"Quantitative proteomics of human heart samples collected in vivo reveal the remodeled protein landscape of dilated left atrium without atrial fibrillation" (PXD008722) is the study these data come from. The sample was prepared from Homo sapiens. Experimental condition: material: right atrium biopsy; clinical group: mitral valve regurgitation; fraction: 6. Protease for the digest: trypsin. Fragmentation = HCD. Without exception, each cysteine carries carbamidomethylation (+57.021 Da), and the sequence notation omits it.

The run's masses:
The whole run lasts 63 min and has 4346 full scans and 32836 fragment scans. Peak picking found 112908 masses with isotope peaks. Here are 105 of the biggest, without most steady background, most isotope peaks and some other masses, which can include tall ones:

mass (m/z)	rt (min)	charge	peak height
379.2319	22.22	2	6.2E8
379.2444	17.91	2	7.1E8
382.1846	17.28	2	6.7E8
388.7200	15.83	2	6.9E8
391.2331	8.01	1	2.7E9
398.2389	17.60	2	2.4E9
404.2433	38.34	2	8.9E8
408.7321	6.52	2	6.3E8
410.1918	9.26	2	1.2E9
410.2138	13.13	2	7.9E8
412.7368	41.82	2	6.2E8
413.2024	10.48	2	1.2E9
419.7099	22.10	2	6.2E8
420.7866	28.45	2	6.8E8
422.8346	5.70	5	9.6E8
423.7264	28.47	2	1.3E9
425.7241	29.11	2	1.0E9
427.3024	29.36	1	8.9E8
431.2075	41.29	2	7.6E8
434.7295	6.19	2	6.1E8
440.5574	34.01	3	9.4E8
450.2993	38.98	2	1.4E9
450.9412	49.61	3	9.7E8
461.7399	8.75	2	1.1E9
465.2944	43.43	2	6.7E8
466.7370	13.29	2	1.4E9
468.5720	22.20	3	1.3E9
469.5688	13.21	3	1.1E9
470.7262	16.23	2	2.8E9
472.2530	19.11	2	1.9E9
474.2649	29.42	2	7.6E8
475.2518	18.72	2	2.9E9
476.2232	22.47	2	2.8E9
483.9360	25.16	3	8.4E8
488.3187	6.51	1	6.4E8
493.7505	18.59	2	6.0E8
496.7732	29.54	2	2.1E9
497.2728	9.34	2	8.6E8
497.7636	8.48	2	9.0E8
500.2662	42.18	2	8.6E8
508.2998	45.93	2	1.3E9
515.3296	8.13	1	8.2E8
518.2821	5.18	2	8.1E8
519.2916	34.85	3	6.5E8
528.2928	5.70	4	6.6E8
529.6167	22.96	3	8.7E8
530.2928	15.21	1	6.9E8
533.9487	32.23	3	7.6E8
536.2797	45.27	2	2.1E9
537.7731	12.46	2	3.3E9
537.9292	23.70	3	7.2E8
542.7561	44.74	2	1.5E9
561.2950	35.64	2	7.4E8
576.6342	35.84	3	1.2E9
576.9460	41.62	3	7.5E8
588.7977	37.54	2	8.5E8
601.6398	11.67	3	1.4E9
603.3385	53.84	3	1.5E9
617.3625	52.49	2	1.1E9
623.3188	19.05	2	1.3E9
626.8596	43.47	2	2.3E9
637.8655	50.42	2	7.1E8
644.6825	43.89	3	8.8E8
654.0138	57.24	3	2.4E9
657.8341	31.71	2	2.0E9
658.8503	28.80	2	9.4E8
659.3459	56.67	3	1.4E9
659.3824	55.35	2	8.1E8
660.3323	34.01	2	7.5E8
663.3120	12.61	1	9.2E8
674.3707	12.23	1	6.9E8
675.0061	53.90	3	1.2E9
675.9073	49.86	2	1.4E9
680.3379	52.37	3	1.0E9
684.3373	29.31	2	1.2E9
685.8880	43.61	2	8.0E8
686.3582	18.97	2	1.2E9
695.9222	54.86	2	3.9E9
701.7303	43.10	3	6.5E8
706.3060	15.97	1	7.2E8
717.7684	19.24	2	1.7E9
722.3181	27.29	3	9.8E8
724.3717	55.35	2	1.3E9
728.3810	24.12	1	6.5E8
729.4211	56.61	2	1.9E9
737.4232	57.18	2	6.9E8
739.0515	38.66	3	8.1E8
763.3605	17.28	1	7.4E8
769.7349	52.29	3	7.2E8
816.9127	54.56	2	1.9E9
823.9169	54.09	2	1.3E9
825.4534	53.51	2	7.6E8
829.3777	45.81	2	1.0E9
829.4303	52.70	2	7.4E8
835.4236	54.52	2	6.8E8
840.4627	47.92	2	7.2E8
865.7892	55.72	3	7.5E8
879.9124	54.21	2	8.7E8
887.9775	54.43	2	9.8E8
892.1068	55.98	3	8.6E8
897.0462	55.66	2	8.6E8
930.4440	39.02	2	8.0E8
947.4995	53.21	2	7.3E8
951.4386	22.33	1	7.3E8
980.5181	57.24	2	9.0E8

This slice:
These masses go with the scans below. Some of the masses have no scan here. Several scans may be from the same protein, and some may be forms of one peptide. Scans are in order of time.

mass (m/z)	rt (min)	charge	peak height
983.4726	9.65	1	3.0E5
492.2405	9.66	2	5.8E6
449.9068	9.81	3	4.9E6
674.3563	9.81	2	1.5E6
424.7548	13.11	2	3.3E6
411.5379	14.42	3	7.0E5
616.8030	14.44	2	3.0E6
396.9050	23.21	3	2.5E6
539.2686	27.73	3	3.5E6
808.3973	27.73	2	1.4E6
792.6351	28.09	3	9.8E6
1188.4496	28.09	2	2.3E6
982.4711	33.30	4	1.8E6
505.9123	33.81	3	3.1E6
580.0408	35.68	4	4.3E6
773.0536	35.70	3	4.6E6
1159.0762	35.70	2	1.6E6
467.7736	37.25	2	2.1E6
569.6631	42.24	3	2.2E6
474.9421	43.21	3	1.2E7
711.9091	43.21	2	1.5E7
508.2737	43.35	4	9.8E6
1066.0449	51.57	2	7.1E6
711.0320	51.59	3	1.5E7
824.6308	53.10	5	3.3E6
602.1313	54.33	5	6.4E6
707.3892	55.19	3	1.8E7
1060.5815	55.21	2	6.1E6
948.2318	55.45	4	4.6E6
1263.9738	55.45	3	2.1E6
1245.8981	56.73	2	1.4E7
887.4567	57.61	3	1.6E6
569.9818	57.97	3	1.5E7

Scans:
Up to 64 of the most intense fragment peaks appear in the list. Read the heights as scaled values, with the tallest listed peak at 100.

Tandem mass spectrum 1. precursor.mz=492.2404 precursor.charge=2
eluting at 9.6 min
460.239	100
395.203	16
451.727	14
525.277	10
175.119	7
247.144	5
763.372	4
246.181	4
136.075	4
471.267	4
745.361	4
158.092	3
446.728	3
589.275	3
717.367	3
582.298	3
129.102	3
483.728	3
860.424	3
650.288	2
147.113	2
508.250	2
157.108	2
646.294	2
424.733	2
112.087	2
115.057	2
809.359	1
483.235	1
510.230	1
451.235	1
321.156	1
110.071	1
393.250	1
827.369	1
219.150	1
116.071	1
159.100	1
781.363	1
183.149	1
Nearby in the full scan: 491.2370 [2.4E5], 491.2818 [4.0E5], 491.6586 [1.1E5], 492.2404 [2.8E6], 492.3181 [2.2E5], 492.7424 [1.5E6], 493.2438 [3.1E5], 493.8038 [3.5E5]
Labelled peaks: 112.09 [immonium R-NH3] | 136.08 [immonium Y] | 157.11 [y1-H2O] | 158.09 [y1-NH3] | 175.12 [y1] | 321.16 [y2-NH3] | 395.20 [y3] | 460.24 [precursor-CH4SO^2] | 483.24 [precursor-H2O^2] | 483.73 [precursor-NH3^2] | 510.23 [y4] | 525.28 [b5-CH4SO] | 582.30 [b6-CH4SO] | 589.28 [b5] | 646.29 [b6] | 650.29 [y6-CH4SO] | 745.36 [b7-CH4SO] | 763.37 [y7-CH4SO] | 781.36 [a7] | 809.36 [b7] | 827.37 [y7]
Assignment: RLGM(ox)DGYR
Chance of being right: 99%
From: Lysozyme C (LYZ, P61626)

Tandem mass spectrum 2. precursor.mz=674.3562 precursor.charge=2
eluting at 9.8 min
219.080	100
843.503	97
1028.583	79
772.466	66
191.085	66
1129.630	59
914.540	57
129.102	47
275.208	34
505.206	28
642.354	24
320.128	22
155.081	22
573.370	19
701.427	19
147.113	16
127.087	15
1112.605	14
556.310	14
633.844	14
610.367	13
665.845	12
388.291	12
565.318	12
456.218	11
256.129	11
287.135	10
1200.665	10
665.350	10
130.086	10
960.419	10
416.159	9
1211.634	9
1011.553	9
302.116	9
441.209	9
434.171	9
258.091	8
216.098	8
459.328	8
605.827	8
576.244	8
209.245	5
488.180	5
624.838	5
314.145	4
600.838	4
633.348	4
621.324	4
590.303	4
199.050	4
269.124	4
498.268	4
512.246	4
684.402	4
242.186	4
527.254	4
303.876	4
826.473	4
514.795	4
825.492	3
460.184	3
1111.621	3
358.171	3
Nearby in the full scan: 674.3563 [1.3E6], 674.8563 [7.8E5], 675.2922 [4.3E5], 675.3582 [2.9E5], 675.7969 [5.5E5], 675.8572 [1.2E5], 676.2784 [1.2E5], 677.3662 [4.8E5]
Labelled peaks: 129.10 [y1-H2O] | 130.09 [y1-NH3] | 147.11 [y1] | 155.08 [b2-CH4SO] | 191.09 [a2] | 216.10 [int(TN)] | 219.08 [b2] | 242.19 [int(IK)] | 256.13 [b3-CH4SO] | 269.12 [int(ATN-H2O)] | 275.21 [y2] | 287.14 [int(ATN)] | 302.12 [b3-H2O] | 314.15 [int(AQN)] | 320.13 [b3] | 358.17 [int(ATNA)] | 388.29 [y3] | 416.16 [b4-H2O] | 434.17 [b4] | 441.21 [b5-CH4SO] | 459.33 [y4] | 488.18 [b5-NH3] | 505.21 [b5] | 512.25 [b6-CH4SO] | 514.80 [y10^2] | 556.31 [y11-H2O^2] | 565.32 [y11^2] | 573.37 [y5] | 576.24 [b6] | 600.84 [y12^2] | 642.35 [precursor-CH4SO^2] | 665.35 [precursor-H2O^2] | 665.85 [precursor-NH3^2] | 684.40 [y6-NH3] | 701.43 [y6] | 772.47 [y7] | 826.47 [y8-NH3] | 843.50 [y8] | 914.54 [y9] | 960.42 [b10] | 1011.55 [y10-NH3] | 1028.58 [y10] | 1111.62 [y11-H2O] | 1112.61 [y11-NH3] | 1129.63 [y11] | 1200.67 [y12]
Assignment: M(ox)ATNAAAQNAIKK
Chance of being right: 99%
From: Talin-1 (TLN1, Q9Y490)

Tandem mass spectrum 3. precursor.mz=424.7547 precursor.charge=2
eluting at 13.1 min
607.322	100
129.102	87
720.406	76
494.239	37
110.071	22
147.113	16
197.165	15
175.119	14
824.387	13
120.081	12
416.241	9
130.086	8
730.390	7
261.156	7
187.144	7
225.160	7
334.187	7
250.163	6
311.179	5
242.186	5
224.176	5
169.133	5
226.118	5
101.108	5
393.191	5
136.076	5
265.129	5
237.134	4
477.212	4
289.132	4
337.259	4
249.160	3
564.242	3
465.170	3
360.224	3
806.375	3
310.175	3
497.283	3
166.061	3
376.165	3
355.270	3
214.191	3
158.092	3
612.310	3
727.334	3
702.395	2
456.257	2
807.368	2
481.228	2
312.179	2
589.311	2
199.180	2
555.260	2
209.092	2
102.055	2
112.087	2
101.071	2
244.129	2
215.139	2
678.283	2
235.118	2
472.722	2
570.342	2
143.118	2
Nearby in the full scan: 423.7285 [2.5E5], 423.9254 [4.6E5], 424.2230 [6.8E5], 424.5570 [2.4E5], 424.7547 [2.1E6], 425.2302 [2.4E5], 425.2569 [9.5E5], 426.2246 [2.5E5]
Labelled peaks: 101.11 [a1] | 112.09 [immonium R-NH3] | 158.09 [y1-NH3] | 175.12 [y1] | 187.14 [int(IT-CO)] | 214.19 [a2] | 215.14 [int(IT)] | 224.18 [b2-H2O] | 225.16 [b2-NH3] | 242.19 [b2] | 289.13 [y2-NH3] | 337.26 [b3-H2O] | 355.27 [b3] | 376.17 [y3-NH3] | 393.19 [y3] | 416.24 [precursor-NH3^2] | 477.21 [y4-NH3] | 494.24 [y4] | 589.31 [y5-H2O] | 607.32 [y5] | 702.40 [y6-H2O] | 720.41 [y6]
Assignment: KLITSMR
Chance of being right: 99%
From: Talin-1 (TLN1, Q9Y490)

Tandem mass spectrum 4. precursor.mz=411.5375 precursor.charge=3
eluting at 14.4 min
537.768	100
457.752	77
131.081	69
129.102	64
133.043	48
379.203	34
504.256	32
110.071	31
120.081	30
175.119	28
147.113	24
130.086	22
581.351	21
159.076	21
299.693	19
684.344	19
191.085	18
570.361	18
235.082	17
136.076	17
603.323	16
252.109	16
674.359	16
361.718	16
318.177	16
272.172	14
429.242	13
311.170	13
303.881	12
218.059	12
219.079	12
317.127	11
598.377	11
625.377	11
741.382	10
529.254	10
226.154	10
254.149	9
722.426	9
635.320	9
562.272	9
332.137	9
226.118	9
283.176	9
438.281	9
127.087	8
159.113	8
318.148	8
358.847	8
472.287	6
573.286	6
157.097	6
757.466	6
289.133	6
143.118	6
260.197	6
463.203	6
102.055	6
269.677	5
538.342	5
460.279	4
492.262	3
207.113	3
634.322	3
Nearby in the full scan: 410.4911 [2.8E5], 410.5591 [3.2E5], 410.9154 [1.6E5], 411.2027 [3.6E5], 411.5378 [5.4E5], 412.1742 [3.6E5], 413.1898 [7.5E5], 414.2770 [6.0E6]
Labelled peaks: 131.08 [a2] | 133.04 [immonium C(cam)] | 159.08 [b2] | 175.12 [y1] | 299.69 [y5^2] | 317.13 [int(CGV)] | 358.85 [y9^3] | 429.24 [y7^2] | 457.75 [y8^2] | 529.25 [y9-NH3^2] | 537.77 [y9^2] | 573.29 [y10^2] | 581.35 [y5-NH3] | 598.38 [y5] | 741.38 [y6-NH3]
Assignment: SACGVCPGRLR
Chance of being right: 99%
From: Large ribosomal subunit protein eL34 (RPL34, P49207)

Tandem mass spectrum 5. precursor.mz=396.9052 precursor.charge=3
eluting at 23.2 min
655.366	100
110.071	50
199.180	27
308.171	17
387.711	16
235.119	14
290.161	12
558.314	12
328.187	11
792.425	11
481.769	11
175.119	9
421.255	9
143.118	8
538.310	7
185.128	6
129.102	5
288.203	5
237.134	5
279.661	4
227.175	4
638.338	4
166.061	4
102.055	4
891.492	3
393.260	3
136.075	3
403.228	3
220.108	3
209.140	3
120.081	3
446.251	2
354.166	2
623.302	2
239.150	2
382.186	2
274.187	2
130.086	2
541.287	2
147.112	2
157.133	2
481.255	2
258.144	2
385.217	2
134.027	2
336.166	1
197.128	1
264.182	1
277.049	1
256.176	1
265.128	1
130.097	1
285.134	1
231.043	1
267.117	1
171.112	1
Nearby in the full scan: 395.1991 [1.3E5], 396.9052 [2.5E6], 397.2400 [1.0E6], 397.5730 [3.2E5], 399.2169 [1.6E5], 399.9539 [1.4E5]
Labelled peaks: 110.07 [immonium H] | 120.08 [immonium F] | 143.12 [int(AV-CO)] | 157.13 [int(IA-CO)] | 171.11 [int(AV)] | 175.12 [y1] | 185.13 [int(IA)] | 199.18 [a2] | 209.14 [int(VH-CO)] | 227.18 [b2] | 235.12 [int(HP)] | 237.13 [int(VH)] | 256.18 [y2-H2O] | 274.19 [y2] | 279.66 [y4^2] | 285.13 [int(HF)] | 308.17 [int(AVH)] | 328.19 [y5^2] | 382.19 [int(PHF)] | 421.26 [y3] | 446.25 [y7^2] | 481.26 [int(PHFV)] | 481.77 [y8^2] | 538.31 [y9^2] | 541.29 [y4-NH3] | 558.31 [y4] | 638.34 [y5-NH3] | 655.37 [y5] | 792.43 [y6] | 891.49 [y7]
Assignment: IIAVHPHFVR
Chance of being right: 99%
From: Vacuolar protein sorting-associated protein 41 homolog (VPS41, P49754)

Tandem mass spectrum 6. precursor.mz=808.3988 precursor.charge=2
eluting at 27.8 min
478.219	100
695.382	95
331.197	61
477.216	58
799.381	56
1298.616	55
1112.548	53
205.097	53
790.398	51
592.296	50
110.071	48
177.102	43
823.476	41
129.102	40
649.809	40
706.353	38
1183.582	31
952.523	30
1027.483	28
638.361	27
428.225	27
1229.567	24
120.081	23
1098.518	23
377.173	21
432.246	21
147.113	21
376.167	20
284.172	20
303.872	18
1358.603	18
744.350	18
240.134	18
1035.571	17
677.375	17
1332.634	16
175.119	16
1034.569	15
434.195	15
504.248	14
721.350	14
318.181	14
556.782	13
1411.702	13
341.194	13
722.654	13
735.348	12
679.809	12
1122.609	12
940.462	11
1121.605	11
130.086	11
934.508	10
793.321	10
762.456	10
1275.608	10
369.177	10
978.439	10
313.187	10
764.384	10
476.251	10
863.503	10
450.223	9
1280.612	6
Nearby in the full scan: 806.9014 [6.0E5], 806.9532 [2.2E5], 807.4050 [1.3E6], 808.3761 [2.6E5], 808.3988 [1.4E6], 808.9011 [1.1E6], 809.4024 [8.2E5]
Labelled peaks: 110.07 [immonium H] | 120.08 [immonium F] | 129.10 [y1-H2O] | 130.09 [y1-NH3] | 147.11 [y1] | 177.10 [a2] | 205.10 [b2] | 284.17 [y2] | 318.18 [b3] | 341.19 [y3] | 428.23 [y4] | 476.25 [a5] | 504.25 [b5] | 556.78 [y10^2] | 592.30 [y11^2] | 638.36 [y6] | 649.81 [y12^2] | 677.38 [y7-H2O] | 695.38 [y7] | 706.35 [y13^2] | 735.35 [b14^2] | 793.32 [b7] | 799.38 [precursor-H2O^2] | 823.48 [y8] | 934.51 [y9-H2O] | 952.52 [y9] | 978.44 [b9] | 1112.55 [y10] | 1183.58 [y11] | 1275.61 [b12] | 1280.61 [y12-H2O] | 1298.62 [y12] | 1332.63 [b13] | 1411.70 [y13]
Assignment: GFLDACEKGPLSGHK
Chance of being right: 99%
From: Elongation factor G, mitochondrial (GFM1, Q96RP9)

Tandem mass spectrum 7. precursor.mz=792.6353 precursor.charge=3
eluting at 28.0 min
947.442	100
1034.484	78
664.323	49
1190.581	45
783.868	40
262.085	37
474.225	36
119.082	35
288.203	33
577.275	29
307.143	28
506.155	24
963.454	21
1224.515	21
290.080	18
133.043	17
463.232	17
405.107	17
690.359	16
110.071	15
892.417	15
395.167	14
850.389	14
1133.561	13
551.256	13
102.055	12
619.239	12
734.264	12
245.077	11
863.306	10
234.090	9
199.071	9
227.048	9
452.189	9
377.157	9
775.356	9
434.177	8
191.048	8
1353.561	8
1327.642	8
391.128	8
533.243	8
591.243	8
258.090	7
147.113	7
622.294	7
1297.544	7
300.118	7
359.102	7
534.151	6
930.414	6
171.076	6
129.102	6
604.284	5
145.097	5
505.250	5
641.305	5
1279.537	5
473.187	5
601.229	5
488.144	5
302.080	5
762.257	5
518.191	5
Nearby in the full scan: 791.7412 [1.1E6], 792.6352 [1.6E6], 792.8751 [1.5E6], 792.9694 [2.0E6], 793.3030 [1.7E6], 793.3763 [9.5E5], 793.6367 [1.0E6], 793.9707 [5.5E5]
Labelled peaks: 102.06 [immonium E] | 129.10 [y1-H2O] | 133.04 [immonium C(cam)] | 147.11 [y1] | 234.09 [a2] | 262.09 [b2] | 307.14 [y2] | 391.13 [b3] | 488.14 [b4-H2O] | 506.16 [b4] | 591.24 [a5] | 601.23 [b5-H2O] | 619.24 [b5] | 734.26 [b6] | 863.31 [b7] | 1353.56 [y12]
Assignment: TCQ(deam)DIDECADSEACGEARCK
Chance of being right: 90%
From: Growth arrest-specific protein 6 (GAS6, Q14393)

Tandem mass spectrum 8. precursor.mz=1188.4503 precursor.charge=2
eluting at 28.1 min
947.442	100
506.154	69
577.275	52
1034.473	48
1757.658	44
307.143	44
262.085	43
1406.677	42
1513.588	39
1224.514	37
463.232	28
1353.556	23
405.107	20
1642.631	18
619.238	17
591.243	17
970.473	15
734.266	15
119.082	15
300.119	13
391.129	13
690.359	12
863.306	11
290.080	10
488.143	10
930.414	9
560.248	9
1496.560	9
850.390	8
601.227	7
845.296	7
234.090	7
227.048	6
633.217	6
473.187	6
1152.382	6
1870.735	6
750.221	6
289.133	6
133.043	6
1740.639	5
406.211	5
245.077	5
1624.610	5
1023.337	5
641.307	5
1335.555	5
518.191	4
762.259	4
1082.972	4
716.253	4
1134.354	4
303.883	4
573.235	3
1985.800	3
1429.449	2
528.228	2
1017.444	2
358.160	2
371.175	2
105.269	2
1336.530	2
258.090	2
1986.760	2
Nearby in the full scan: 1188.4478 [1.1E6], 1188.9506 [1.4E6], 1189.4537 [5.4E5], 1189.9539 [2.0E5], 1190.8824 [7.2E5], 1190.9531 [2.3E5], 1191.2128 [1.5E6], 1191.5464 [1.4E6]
Same neutral mass as scan 7, at another charge and at about the same time. Recurring here: scan 7's b2, b3, b4, b5, b6, b7, y2 and y12.
Labelled peaks: 133.04 [immonium C(cam)] | 234.09 [a2] | 245.08 [int(Q(deam)D)] | 262.09 [b2] | 289.13 [y2-H2O] | 290.08 [int(CQ(deam))] | 307.14 [y2] | 358.16 [int(Q(deam)DI)] | 391.13 [b3] | 405.11 [int(CQ(deam)D)] | 473.19 [int(Q(deam)DID)] | 488.14 [b4-H2O] | 506.15 [b4] | 518.19 [int(CQ(deam)DI)] | 591.24 [a5] | 601.23 [b5-H2O] | 619.24 [b5] | 716.25 [b6-H2O] | 734.27 [b6] | 845.30 [b7-H2O] | 863.31 [b7] | 1023.34 [b8] | 1335.56 [y12-H2O] | 1336.53 [y12-NH3] | 1353.56 [y12] | 1496.56 [y13-NH3] | 1513.59 [y13] | 1624.61 [y14-H2O] | 1642.63 [y14] | 1740.64 [y15-NH3] | 1757.66 [y15] | 1870.74 [y16]
Assignment: TCQ(deam)DIDECADSEACGEARCK
Chance of being right: 90%
From: Growth arrest-specific protein 6 (GAS6, Q14393)

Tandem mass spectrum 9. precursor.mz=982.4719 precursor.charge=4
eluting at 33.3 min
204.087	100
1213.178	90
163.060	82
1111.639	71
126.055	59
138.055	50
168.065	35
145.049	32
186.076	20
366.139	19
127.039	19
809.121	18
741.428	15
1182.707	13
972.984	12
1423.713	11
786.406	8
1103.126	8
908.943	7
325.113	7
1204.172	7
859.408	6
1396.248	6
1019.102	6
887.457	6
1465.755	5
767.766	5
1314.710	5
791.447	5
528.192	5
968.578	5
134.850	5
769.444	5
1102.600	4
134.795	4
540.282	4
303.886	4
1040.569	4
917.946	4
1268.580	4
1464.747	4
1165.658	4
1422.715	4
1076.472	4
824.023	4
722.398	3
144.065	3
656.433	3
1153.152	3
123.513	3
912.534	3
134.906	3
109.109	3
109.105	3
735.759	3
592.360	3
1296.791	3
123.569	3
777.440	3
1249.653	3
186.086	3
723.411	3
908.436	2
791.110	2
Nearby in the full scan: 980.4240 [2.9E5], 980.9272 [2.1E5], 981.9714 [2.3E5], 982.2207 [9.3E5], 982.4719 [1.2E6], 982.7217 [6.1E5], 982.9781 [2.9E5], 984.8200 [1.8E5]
Labelled peaks: 138.06 [ox HexNAc fragment] | 144.07 [ox HexNAc fragment] | 168.07 [ox HexNAc-2H2O] | 186.08 [ox HexNAc-H2O] | 186.09 [b2] | 204.09 [ox HexNAc] | 366.14 [ox HexHexNAc] | 528.19 [ox Hex2HexNAc] | 656.43 [y6] | 741.43 [Y0^3] | 809.12 [Y1^3] | 968.58 [y18^2] | 1019.10 [y19^2] | 1040.57 [b10] | 1111.64 [Y0^2] | 1182.71 [y11] | 1213.18 [Y1^2] | 1314.71 [Y2^2]
Assignment: N(HexNAc2Hex8)ATLAEQAKLPATEKPVLLSK selected as M+2
Chance of being right: 90%
From: Hypoxia up-regulated protein 1 (HYOU1, Q9Y4L1)

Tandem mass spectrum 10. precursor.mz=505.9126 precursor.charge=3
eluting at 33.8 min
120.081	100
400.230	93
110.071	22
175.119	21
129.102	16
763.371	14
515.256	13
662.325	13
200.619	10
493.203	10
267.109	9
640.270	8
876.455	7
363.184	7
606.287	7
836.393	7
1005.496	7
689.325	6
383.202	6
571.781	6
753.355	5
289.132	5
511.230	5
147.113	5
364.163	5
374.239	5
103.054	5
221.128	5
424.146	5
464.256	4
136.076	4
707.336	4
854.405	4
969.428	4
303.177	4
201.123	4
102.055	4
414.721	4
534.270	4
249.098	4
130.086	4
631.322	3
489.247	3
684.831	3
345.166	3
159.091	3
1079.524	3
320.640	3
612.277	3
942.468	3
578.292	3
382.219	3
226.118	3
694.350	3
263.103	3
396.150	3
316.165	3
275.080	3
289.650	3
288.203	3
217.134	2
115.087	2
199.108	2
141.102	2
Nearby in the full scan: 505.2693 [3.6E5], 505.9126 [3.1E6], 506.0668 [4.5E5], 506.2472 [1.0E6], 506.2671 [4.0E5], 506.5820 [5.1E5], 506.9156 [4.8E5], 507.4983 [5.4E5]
Labelled peaks: 102.06 [immonium E] | 110.07 [immonium H] | 120.08 [immonium F] | 175.12 [y1] | 200.62 [y3^2] | 217.13 [a2] | 226.12 [int(PQ)] | 249.10 [int(EH-H2O)] | 263.10 [int(FD)] | 267.11 [int(EH)] | 303.18 [y2] | 320.64 [b5^2] | 364.16 [int(PEH)] | 382.22 [y3-H2O] | 383.20 [y3-NH3] | 396.15 [int(EHE)] | 400.23 [y3] | 493.20 [int(PEHE)] | 511.23 [b4] | 515.26 [y4] | 571.78 [y9^2] | 606.29 [int(PEHEL)] | 612.28 [a5] | 640.27 [b5] | 662.33 [y5] | 684.83 [y11^2] | 707.34 [int(PEHELT)] | 753.36 [b6] | 763.37 [y6] | 836.39 [b7-H2O] | 854.41 [b7] | 876.46 [y7] | 1005.50 [y8]
Assignment: FPEHELTFDPQR
Chance of being right: 99%
From: Hypoxia up-regulated protein 1 (HYOU1, Q9Y4L1)

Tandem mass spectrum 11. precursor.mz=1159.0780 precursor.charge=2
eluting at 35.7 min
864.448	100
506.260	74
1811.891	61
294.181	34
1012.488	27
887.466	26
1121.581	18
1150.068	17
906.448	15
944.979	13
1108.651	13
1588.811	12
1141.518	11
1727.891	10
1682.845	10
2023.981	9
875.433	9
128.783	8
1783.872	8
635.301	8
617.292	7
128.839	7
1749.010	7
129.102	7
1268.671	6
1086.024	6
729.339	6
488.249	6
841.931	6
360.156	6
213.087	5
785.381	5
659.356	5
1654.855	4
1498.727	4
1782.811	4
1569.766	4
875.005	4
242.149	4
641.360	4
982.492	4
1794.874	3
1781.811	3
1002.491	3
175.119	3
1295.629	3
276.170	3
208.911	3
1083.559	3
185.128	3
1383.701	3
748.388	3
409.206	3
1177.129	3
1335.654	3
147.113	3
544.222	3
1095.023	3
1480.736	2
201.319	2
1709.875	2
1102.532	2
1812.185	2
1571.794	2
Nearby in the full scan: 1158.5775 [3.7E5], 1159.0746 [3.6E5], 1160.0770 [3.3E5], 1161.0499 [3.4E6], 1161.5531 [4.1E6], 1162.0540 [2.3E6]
Labelled peaks: 129.10 [y1-H2O] | 147.11 [y1] | 185.13 [b2] | 213.09 [int(PD)] | 276.17 [y2-H2O] | 294.18 [y2] | 360.16 [int(PDF)] | 409.21 [y3] | 488.25 [y4-H2O] | 506.26 [y4] | 544.22 [b5] | 617.29 [y5-H2O] | 635.30 [y5] | 729.34 [b7] | 748.39 [y6] | 785.38 [b15^2] | 841.93 [b16^2] | 887.47 [y16^2] | 906.45 [b17^2] | 944.98 [y17^2] | 982.49 [b9] | 1002.49 [y18^2] | 1012.49 [b19^2] | 1086.02 [b20^2] | 1102.53 [y20^2] | 1150.07 [precursor-H2O^2] | 1335.65 [y12] | 1498.73 [b14] | 1569.77 [b15] | 1571.79 [y14-NH3] | 1588.81 [y14] | 1654.86 [a16] | 1682.85 [b16] | 1794.87 [b17-NH3] | 1811.89 [b17] | 2023.98 [b19]
Assignment: IAEDDGKPRPAFSNALEPDFK
Chance of being right: 99%
From: Dystroglycan 1 (DAG1, Q14118)

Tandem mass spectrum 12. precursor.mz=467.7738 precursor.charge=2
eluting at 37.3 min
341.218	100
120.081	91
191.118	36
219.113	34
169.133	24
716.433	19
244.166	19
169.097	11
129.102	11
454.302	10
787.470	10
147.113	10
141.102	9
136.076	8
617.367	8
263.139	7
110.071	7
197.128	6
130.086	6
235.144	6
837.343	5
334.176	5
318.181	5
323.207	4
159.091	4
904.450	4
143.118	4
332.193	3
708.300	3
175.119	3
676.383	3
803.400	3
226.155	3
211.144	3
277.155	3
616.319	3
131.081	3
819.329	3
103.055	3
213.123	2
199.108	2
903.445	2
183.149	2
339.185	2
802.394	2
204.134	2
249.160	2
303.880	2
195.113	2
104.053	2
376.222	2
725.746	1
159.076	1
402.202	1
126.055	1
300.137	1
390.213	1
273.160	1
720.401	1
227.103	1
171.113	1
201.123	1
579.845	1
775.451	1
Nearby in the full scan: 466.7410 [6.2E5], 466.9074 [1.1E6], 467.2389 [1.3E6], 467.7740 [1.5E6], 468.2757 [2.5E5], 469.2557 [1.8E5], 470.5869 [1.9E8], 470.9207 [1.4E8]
Labelled peaks: 120.08 [immonium F] | 129.10 [y1-H2O] | 130.09 [y1-NH3] | 136.08 [immonium Y] | 143.12 [int(AV-CO)] | 147.11 [y1] | 171.11 [int(AV)] | 183.15 [int(LP-CO)] | 191.12 [a2] | 195.11 [int(PP)] | 211.14 [int(LP)] | 219.11 [b2] | 226.16 [y2-H2O] | 235.14 [int(VY-CO)] | 244.17 [y2] | 249.16 [int(YL-CO)] | 263.14 [int(VY)] | 277.16 [int(YL)] | 318.18 [b3] | 323.21 [y3-H2O] | 334.18 [int(AVY)] | 341.22 [y3] | 376.22 [int(VYL)] | 454.30 [y4] | 617.37 [y5] | 716.43 [y6] | 787.47 [y7]
Assignment: FAVYLPPK
Chance of being right: 99%
From: S-formylglutathione hydrolase (ESD, P10768)

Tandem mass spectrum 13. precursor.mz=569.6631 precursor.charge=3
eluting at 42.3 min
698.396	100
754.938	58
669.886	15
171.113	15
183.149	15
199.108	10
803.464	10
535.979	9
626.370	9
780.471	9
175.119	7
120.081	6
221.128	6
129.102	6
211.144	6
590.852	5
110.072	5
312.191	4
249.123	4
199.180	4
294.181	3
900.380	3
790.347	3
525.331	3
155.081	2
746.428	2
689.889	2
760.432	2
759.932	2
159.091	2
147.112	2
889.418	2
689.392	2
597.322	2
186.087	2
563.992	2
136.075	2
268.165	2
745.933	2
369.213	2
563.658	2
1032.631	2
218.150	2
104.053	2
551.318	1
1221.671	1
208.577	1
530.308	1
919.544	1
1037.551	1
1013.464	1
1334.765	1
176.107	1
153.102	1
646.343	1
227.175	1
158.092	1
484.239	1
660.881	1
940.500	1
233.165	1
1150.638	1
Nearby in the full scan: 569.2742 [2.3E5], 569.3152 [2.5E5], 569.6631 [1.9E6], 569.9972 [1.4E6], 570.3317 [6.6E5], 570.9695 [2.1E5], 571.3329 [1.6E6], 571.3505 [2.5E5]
Labelled peaks: 104.05 [immonium M] | 158.09 [y1-NH3] | 171.11 [a2] | 175.12 [y1] | 183.15 [int(PL-CO)] | 199.11 [b2] | 199.18 [int(IL-CO)] | 211.14 [int(PL)] | 227.18 [int(IL)] | 268.17 [int(PLG)] | 294.18 [b3-H2O] | 312.19 [b3] | 369.21 [b4] | 525.33 [y9^2] | 535.98 [y15^3] | 563.66 [precursor-H2O^3] | 563.99 [precursor-H2O^3 isotope] | 590.85 [y10^2] | 626.37 [y11^2] | 660.88 [y12-H2O^2] | 669.89 [y12^2] | 689.39 [y13-H2O^2] | 689.89 [y13-NH3^2] | 698.40 [y13^2] | 745.93 [y14-H2O^2] | 746.43 [y14-NH3^2] | 754.94 [y14^2] | 780.47 [y7] | 803.46 [y15^2] | 919.54 [y8-NH3] | 1032.63 [y9-NH3]
Assignment: TPLGSAMLRPNPILAR
Chance of being right: 99%
From: NF-kappa-B inhibitor beta (NFKBIB, Q15653)

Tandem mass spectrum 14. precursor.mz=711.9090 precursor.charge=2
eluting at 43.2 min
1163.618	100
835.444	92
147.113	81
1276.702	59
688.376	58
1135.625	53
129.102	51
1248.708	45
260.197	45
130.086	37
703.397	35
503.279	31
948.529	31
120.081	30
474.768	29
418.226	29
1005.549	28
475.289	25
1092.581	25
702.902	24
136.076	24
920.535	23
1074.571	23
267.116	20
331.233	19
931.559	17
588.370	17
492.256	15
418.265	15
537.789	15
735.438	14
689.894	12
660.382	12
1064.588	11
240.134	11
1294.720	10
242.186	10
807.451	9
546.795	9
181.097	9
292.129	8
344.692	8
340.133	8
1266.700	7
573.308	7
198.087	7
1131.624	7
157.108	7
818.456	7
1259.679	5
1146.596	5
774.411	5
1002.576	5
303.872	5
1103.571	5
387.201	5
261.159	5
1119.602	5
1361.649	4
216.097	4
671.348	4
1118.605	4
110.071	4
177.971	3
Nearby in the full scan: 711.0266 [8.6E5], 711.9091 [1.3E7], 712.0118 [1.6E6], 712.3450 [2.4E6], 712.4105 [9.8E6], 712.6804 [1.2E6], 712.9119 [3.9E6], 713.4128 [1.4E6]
Labelled peaks: 120.08 [immonium F] | 129.10 [y1-H2O] | 130.09 [y1-NH3] | 147.11 [y1] | 198.09 [int(GSA-H2O)] | 216.10 [int(GSA)] | 242.19 [y2-H2O] | 260.20 [y2] | 261.16 [int(FL)] | 331.23 [y3] | 344.69 [b6^2] | 418.23 [b7^2] | 418.27 [y4] | 474.77 [b8^2] | 475.29 [y5] | 492.26 [b4] | 503.28 [b9^2] | 537.79 [b10-H2O^2] | 546.80 [b10^2] | 573.31 [b11-H2O^2] | 588.37 [y6] | 660.38 [a6] | 671.35 [b6-NH3] | 688.38 [b6] | 702.90 [precursor-H2O^2] | 703.40 [precursor-NH3^2] | 735.44 [y7] | 807.45 [a7] | 835.44 [b7] | 920.54 [a8] | 931.56 [y9] | 948.53 [b8] | 1005.55 [b9] | 1064.59 [a10] | 1074.57 [b10-H2O] | 1092.58 [b10] | 1135.63 [a11] | 1146.60 [b11-NH3] | 1163.62 [b11] | 1248.71 [a12] | 1259.68 [b12-NH3] | 1266.70 [y12] | 1276.70 [b12]
Assignment: RSFTPVFLGSALK
Chance of being right: 99%
From: Elongation factor G, mitochondrial (GFM1, Q96RP9)

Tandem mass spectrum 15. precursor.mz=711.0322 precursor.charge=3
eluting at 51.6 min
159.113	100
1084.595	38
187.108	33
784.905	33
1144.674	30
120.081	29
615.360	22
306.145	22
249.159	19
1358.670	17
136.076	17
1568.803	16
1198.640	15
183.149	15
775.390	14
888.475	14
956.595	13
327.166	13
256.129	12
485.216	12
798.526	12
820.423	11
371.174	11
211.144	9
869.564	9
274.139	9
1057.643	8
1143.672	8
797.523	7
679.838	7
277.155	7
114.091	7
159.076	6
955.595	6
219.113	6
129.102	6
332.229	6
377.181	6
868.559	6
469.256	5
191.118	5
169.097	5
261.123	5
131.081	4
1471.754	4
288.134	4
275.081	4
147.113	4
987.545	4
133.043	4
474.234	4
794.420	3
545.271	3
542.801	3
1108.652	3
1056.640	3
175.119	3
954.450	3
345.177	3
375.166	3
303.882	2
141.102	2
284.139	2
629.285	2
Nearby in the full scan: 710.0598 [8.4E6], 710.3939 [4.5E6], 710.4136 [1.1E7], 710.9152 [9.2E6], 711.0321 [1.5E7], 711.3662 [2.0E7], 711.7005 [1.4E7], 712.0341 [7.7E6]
Labelled peaks: 120.08 [immonium F] | 129.10 [y1-H2O] | 131.08 [int(SA-CO)] | 133.04 [immonium C(cam)] | 147.11 [y1] | 159.08 [int(SA)] | 159.11 [a2] | 169.10 [b2-H2O] | 183.15 [int(PI-CO)] | 187.11 [b2] | 191.12 [int(AF-CO)] | 211.14 [int(PI)] | 219.11 [int(AF)] | 256.13 [b3-H2O] | 274.14 [b3] | 275.08 [int(CN)] | 284.14 [int(PW)] | 288.13 [int(SAF-H2O)] | 306.15 [int(SAF)] | 327.17 [b4-H2O] | 332.23 [y3] | 345.18 [b4] | 371.17 [int(PIC)] | 377.18 [int(SAFA)] | 469.26 [int(PWGK)] | 474.23 [b5-H2O] | 485.22 [int(PICN)] | 542.80 [y9^2] | 545.27 [b6-H2O] | 615.36 [y5] | 679.84 [y11^2] | 775.39 [y6] | 784.91 [y13^2] | 820.42 [y14^2] | 888.48 [y7] | 987.55 [y8] | 1084.60 [y9] | 1198.64 [y10] | 1358.67 [y11] | 1471.75 [y12] | 1568.80 [y13]
Assignment: SVSAFAPICNPVLCPWGKK
Chance of being right: 99%
From: S-formylglutathione hydrolase (ESD, P10768)

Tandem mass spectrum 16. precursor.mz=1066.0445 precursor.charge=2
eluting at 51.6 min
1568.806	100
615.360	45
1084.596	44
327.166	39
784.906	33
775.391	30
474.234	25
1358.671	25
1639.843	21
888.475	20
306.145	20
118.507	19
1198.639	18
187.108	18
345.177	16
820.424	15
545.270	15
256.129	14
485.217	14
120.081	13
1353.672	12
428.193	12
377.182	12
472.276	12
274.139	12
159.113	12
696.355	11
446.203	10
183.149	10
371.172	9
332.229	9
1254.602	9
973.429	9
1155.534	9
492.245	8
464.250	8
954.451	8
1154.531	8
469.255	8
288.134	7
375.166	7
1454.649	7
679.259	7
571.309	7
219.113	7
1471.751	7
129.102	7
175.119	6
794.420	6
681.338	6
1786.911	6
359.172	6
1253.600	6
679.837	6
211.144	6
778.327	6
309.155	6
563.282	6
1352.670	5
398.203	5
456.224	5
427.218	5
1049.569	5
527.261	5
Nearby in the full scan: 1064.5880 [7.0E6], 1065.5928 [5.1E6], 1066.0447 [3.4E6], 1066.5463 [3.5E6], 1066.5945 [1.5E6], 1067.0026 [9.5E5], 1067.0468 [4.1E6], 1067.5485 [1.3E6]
Same neutral mass as scan 15, at another charge and at about the same time. Recurring here: that scan's y9, y10, y11, y11^2, y12, y13, y13^2 and y14^2.
Labelled peaks: 120.08 [immonium F] | 129.10 [y1-H2O] | 159.11 [a2] | 183.15 [int(PI-CO)] | 187.11 [b2] | 211.14 [int(PI)] | 219.11 [int(AF)] | 256.13 [b3-H2O] | 274.14 [b3] | 288.13 [int(SAF-H2O)] | 306.15 [int(SAF)] | 327.17 [b4-H2O] | 332.23 [y3] | 345.18 [b4] | 371.17 [int(PIC)] | 377.18 [int(SAFA)] | 464.25 [a5] | 469.26 [int(PWGK)] | 474.23 [b5-H2O] | 485.22 [int(PICN)] | 492.25 [b5] | 545.27 [b6-H2O] | 563.28 [b6] | 615.36 [y5] | 679.84 [y11^2] | 681.34 [int(PICNPV)] | 775.39 [y6] | 784.91 [y13^2] | 820.42 [y14^2] | 888.48 [y7] | 1084.60 [y9] | 1198.64 [y10] | 1358.67 [y11] | 1471.75 [y12] | 1568.81 [y13] | 1639.84 [y14] | 1786.91 [y15]
Assignment: SVSAFAPICNPVLCPWGKK
Chance of being right: 99%
From: S-formylglutathione hydrolase (ESD, P10768)

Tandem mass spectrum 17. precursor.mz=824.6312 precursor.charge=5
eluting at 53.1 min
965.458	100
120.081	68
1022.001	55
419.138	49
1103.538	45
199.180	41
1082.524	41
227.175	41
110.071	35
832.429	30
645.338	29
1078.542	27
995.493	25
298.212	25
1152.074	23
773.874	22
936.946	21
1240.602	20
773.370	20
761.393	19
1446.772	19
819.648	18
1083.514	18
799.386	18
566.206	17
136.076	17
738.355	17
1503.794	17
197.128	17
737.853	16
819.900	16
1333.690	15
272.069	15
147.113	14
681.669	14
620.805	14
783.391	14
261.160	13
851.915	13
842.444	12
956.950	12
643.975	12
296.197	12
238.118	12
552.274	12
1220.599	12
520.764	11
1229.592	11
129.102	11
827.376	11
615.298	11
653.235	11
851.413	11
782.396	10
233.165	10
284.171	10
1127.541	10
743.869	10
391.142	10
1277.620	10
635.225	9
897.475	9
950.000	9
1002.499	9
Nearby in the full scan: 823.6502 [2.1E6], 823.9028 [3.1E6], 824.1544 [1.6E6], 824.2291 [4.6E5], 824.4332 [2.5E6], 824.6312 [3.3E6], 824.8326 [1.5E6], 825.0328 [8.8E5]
Labelled peaks: 110.07 [immonium H] | 120.08 [immonium F] | 136.08 [immonium Y] | 199.18 [a2] | 227.18 [b2] | 233.17 [int(LF-CO)] | 261.16 [int(LF)] | 298.21 [b3] | 552.27 [y9^2] | 620.81 [y10^2] | 643.98 [y17^3] | 645.34 [y5] | 681.67 [y18^3] | 743.87 [y12^2] | 782.40 [y6] | 799.39 [y13-NH3^2] | 842.44 [b15-H2O^2] | 851.41 [y14^2] | 851.92 [y14^2 isotope] | 936.95 [y16^2] | 956.95 [y17-NH3^2] | 965.46 [y17^2] | 1022.00 [y18^2] | 1078.54 [y19^2] | 1103.54 [y9] | 1152.07 [y20^2] | 1240.60 [y10] | 1333.69 [b11] | 1446.77 [b12] | 1503.79 [b13]
Assignment: ILAFPQRQESYLGPTLFLLGGNSQFVHPSHHPEIMR selected as M+2
Chance of being right: 90%
From: sn-1-specific diacylglycerol lipase ABHD11 (ABHD11, Q8NFV4)

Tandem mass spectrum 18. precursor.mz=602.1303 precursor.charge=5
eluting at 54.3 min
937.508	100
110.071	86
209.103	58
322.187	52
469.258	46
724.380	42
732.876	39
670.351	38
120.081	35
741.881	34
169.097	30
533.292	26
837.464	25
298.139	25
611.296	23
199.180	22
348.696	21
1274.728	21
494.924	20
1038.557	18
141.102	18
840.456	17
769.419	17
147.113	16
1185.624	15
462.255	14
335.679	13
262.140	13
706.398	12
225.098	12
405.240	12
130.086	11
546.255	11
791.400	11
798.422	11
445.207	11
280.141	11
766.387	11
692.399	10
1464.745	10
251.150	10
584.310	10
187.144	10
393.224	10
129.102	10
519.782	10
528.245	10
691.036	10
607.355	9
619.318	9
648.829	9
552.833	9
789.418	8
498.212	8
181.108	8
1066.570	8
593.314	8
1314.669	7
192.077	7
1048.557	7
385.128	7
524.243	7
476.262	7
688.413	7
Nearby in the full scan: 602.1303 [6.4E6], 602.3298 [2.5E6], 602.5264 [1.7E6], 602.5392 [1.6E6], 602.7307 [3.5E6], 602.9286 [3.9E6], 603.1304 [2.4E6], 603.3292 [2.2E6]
Labelled peaks: 110.07 [immonium H] | 120.08 [immonium F] | 129.10 [y1-H2O] | 130.09 [y1-NH3] | 141.10 [int(PA-CO)] | 147.11 [y1] | 169.10 [int(PA)] | 181.11 [int(AH-CO)] | 199.18 [a2] | 209.10 [int(AH)] | 225.10 [int(SH)] | 251.15 [int(HL)] | 262.14 [y2] | 280.14 [int(AAH)] | 298.14 [int(PAE)] | 322.19 [int(AHL)] | 335.68 [y6^2] | 385.13 [int(SHC)] | 393.22 [int(LAAH)] | 445.21 [int(PAEF)] | 462.26 [y4] | 469.26 [y9^2] | 476.26 [int(PAVHA)] | 494.92 [y14^3] | 498.21 [int(LSHC)] | 519.78 [y10^2] | 533.29 [y5] | 546.26 [int(PAEFT)] | 584.31 [y11-H2O^2] | 593.31 [y11^2] | 611.30 [b5] | 648.83 [y12-H2O^2] | 670.35 [y6] | 691.04 [y20^3] | 706.40 [b13^2] | 724.38 [b6] | 732.88 [y14-H2O^2] | 741.88 [y14^2] | 769.42 [y7] | 789.42 [y15-H2O^2] | 798.42 [y15^2] | 837.46 [b7] | 840.46 [y8] | 937.51 [y9] | 1038.56 [y10] | 1185.62 [y11] | 1274.73 [b12] | 1314.67 [y12] | 1464.75 [y14-H2O]
Assignment: LLSHCLLVT(-h2o)LAAHLPAEFTPAVHASLDK
Chance of being right: 80%
From: Hemoglobin subunit alpha (HBA1, P69905) (or a close relative), if the peptide is right

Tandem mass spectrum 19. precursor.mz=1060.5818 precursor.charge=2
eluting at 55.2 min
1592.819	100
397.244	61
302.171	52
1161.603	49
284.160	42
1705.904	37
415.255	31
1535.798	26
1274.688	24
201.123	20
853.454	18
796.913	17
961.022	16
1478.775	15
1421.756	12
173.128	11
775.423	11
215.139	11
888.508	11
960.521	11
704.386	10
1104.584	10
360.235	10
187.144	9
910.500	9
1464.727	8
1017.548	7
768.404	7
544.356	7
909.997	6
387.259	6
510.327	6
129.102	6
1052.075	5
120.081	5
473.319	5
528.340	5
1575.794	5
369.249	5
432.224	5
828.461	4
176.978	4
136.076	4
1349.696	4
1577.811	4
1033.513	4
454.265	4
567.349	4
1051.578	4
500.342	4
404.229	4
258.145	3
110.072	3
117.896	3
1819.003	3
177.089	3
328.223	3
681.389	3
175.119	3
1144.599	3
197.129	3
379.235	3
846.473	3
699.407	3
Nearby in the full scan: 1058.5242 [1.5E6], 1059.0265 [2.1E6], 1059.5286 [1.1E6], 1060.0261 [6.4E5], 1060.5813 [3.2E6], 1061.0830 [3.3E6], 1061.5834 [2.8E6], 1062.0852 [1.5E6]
Labelled peaks: 120.08 [immonium F] | 129.10 [y1-H2O] | 173.13 [a2] | 187.14 [int(IT-CO)] | 197.13 [int(IT-H2O)] | 201.12 [b2] | 215.14 [int(IT)] | 258.15 [int(LGS)] | 284.16 [b3-H2O] | 302.17 [b3] | 328.22 [int(ITI)] | 360.24 [y3] | 387.26 [a4] | 397.24 [b4-H2O] | 415.26 [b4] | 473.32 [y4] | 500.34 [a5] | 510.33 [b5-H2O] | 528.34 [b5] | 544.36 [y5] | 567.35 [b6-H2O] | 681.39 [b8-H2O] | 699.41 [b8] | 704.39 [y6] | 768.40 [y15^2] | 775.42 [y7] | 796.91 [y16^2] | 828.46 [b9-H2O] | 846.47 [b9] | 853.45 [y17^2] | 888.51 [y8] | 910.00 [y18^2] | 910.50 [y18^2 isotope] | 960.52 [y19^2] | 961.02 [y19^2 isotope] | 1017.55 [y9] | 1051.58 [precursor-H2O^2] | 1052.08 [precursor-NH3^2] | 1104.58 [y10] | 1161.60 [y11] | 1274.69 [y12] | 1421.76 [y13] | 1478.78 [y14] | 1535.80 [y15] | 1575.79 [y16-NH3] | 1592.82 [y16] | 1705.90 [y17] | 1819.00 [y18]
Assignment: SITIIGGGFLGSELACALGRK
Chance of being right: 99%
From: Apoptosis-inducing factor 1, mitochondrial (AIFM1, O95831)

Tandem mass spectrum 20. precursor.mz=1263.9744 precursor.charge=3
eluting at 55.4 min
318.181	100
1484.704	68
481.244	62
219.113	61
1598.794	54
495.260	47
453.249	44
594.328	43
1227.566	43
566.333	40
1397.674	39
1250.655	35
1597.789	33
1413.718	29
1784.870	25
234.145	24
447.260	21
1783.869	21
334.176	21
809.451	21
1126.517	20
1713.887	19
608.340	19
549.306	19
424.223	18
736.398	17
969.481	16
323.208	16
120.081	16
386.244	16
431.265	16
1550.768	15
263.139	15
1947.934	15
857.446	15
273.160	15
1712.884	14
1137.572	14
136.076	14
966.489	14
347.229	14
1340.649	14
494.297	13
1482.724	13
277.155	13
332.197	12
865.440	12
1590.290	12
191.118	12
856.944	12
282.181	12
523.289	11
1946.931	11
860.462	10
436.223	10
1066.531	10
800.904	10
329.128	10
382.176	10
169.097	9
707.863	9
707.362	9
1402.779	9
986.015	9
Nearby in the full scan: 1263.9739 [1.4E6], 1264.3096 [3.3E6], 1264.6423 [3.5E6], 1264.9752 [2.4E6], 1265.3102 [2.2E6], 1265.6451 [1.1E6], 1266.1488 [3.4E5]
Labelled peaks: 120.08 [immonium F] | 136.08 [immonium Y] | 169.10 [int(PA)] | 191.12 [a2] | 219.11 [b2] | 234.15 [y2] | 263.14 [int(VY)] | 277.16 [int(YL)] | 282.18 [int(PAL)] | 318.18 [b3] | 323.21 [int(PPK)] | 329.13 [int(CPA)] | 334.18 [int(AVY)] | 347.23 [y3] | 424.22 [y7-H2O^2] | 447.26 [int(AVYL)] | 453.25 [a4] | 481.24 [b4] | 494.30 [y4] | 523.29 [int(PPKAE)] | 566.33 [a5] | 594.33 [b5] | 608.34 [y5] | 736.40 [y6] | 856.94 [b16-H2O^2] | 857.45 [b16-H2O^2 isotope] | 865.44 [y7] | 966.49 [y8] | 1126.52 [y9] | 1227.57 [y10] | 1340.65 [y11] | 1397.67 [y12] | 1402.78 [b13] | 1484.70 [y13] | 1590.29 [y28-NH3^2] | 1597.79 [y14] | 1598.79 [y28^2] | 1712.88 [b16-H2O] | 1713.89 [b16-H2O isotope] | 1783.87 [y15] | 1784.87 [y15 isotope] | 1946.93 [y16] | 1947.93 [y16 isotope]
Assignment: FAVYLPPKAETGKCPALYWLSGLTCTEQNFISK
Chance of being right: 99%
From: S-formylglutathione hydrolase (ESD, P10768)

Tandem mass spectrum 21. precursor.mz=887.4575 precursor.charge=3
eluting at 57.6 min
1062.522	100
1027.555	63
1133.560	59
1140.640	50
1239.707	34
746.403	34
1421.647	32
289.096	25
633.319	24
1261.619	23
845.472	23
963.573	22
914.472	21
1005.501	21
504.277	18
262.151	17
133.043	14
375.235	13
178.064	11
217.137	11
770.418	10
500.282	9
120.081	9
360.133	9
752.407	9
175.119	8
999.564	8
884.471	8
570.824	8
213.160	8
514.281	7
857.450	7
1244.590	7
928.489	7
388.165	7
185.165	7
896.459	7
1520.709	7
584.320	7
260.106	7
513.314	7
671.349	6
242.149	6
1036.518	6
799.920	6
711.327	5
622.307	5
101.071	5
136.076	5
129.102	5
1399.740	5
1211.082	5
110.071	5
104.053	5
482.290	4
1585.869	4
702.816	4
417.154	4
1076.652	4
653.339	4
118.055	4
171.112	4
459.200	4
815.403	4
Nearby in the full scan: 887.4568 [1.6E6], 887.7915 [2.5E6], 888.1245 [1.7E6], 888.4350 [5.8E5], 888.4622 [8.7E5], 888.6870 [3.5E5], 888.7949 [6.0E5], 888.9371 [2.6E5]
Labelled peaks: 101.07 [immonium Q] | 110.07 [immonium H] | 120.08 [immonium F] | 133.04 [immonium C(cam)] | 171.11 [int(GI)] | 175.12 [y1] | 185.17 [a2] | 213.16 [b2] | 260.11 [int(VC)] | 262.15 [y2] | 289.10 [int(CQ)] | 360.13 [int(CQA)] | 375.24 [y3] | 388.17 [int(VCQ)] | 417.15 [int(CQAG)] | 459.20 [int(SFHS)] | 504.28 [y4] | 514.28 [b10^2] | 570.82 [b11^2] | 584.32 [b5] | 622.31 [y11-H2O^2] | 633.32 [y5] | 653.34 [b6-H2O] | 671.35 [b6] | 702.82 [y12-NH3^2] | 711.33 [y12^2] | 746.40 [y6] | 752.41 [b7-H2O] | 770.42 [b7] | 799.92 [b15^2] | 845.47 [y7] | 857.45 [b8] | 896.46 [b9-H2O] | 914.47 [b9] | 999.56 [a10] | 1005.50 [y8] | 1027.56 [b10] | 1062.52 [y9] | 1133.56 [y10] | 1140.64 [b11] | 1239.71 [b12] | 1244.59 [y11-NH3] | 1261.62 [y11] | 1399.74 [b13] | 1421.65 [y12] | 1520.71 [y13]
Assignment: VLSFHSVSGILVCQAGCVLEELSR
Chance of being right: 99%
From: D-2-hydroxyglutarate dehydrogenase, mitochondrial (D2HGDH, Q8N465)

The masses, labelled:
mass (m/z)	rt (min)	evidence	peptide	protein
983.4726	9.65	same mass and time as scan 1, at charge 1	RLGM(ox)DGYR	LYZ
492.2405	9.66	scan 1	RLGM(ox)DGYR	LYZ
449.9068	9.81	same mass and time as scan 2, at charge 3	M(ox)ATNAAAQNAIKK	TLN1
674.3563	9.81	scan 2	M(ox)ATNAAAQNAIKK	TLN1
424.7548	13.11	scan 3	KLITSMR	TLN1
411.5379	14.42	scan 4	SACGVCPGRLR	RPL34
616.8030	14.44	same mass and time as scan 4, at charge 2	SACGVCPGRLR	RPL34
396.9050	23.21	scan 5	IIAVHPHFVR	VPS41
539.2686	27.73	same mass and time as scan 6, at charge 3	GFLDACEKGPLSGHK	GFM1
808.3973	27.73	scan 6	GFLDACEKGPLSGHK	GFM1
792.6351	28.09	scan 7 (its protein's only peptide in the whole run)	TCQ(deam)DIDECADSEACGEARCK	GAS6 (rests on one peptide)
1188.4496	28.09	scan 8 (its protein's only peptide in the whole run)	TCQ(deam)DIDECADSEACGEARCK	GAS6 (rests on one peptide)
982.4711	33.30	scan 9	N(HexNAc2Hex8)ATLAEQAKLPATEKPVLLSK selected as M+2	HYOU1
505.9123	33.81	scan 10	FPEHELTFDPQR	HYOU1
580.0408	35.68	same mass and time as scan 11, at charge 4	IAEDDGKPRPAFSNALEPDFK	DAG1
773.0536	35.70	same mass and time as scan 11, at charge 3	IAEDDGKPRPAFSNALEPDFK	DAG1
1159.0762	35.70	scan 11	IAEDDGKPRPAFSNALEPDFK	DAG1
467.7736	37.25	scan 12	FAVYLPPK	ESD
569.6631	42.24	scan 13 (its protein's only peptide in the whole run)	TPLGSAMLRPNPILAR	NFKBIB (rests on one peptide)
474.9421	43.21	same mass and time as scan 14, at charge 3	RSFTPVFLGSALK	GFM1
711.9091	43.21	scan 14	RSFTPVFLGSALK	GFM1
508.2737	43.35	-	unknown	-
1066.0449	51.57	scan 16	SVSAFAPICNPVLCPWGKK	ESD
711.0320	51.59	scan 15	SVSAFAPICNPVLCPWGKK	ESD
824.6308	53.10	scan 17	ILAFPQRQESYLGPTLFLLGGNSQFVHPSHHPEIMR selected as M+2	ABHD11
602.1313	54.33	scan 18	LLSHCLLVT(-h2o)LAAHLPAEFTPAVHASLDK (uncertain)	HBA1 (or a close relative), if the peptide is right
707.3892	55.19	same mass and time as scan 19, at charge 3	SITIIGGGFLGSELACALGRK	AIFM1
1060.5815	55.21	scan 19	SITIIGGGFLGSELACALGRK	AIFM1
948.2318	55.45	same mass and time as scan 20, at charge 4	FAVYLPPKAETGKCPALYWLSGLTCTEQNFISK	ESD
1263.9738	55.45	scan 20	FAVYLPPKAETGKCPALYWLSGLTCTEQNFISK	ESD
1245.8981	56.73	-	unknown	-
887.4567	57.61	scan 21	VLSFHSVSGILVCQAGCVLEELSR	D2HGDH
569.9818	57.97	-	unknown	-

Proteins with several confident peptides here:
- Scans 2 and 3: 2 peptides of Talin-1 (TLN1, Q9Y490). These scans cover residues 899-911 and 1646-1652 of its 2541 residues.
- Scans 6 and 14: 2 peptides of Elongation factor G, mitochondrial (GFM1, Q96RP9). These scans cover residues 290-302 and 589-603 of its 751 residues.
- Scans 9 and 10: 2 peptides of Hypoxia up-regulated protein 1 (HYOU1, Q9Y4L1). These scans cover residues 120-131 and 869-889 of its 999 residues.
- Scans 12, 15, 16 and 20: 3 peptides of S-formylglutathione hydrolase (ESD, P10768). These scans cover residues 32-64 and 168-186 of its 282 residues.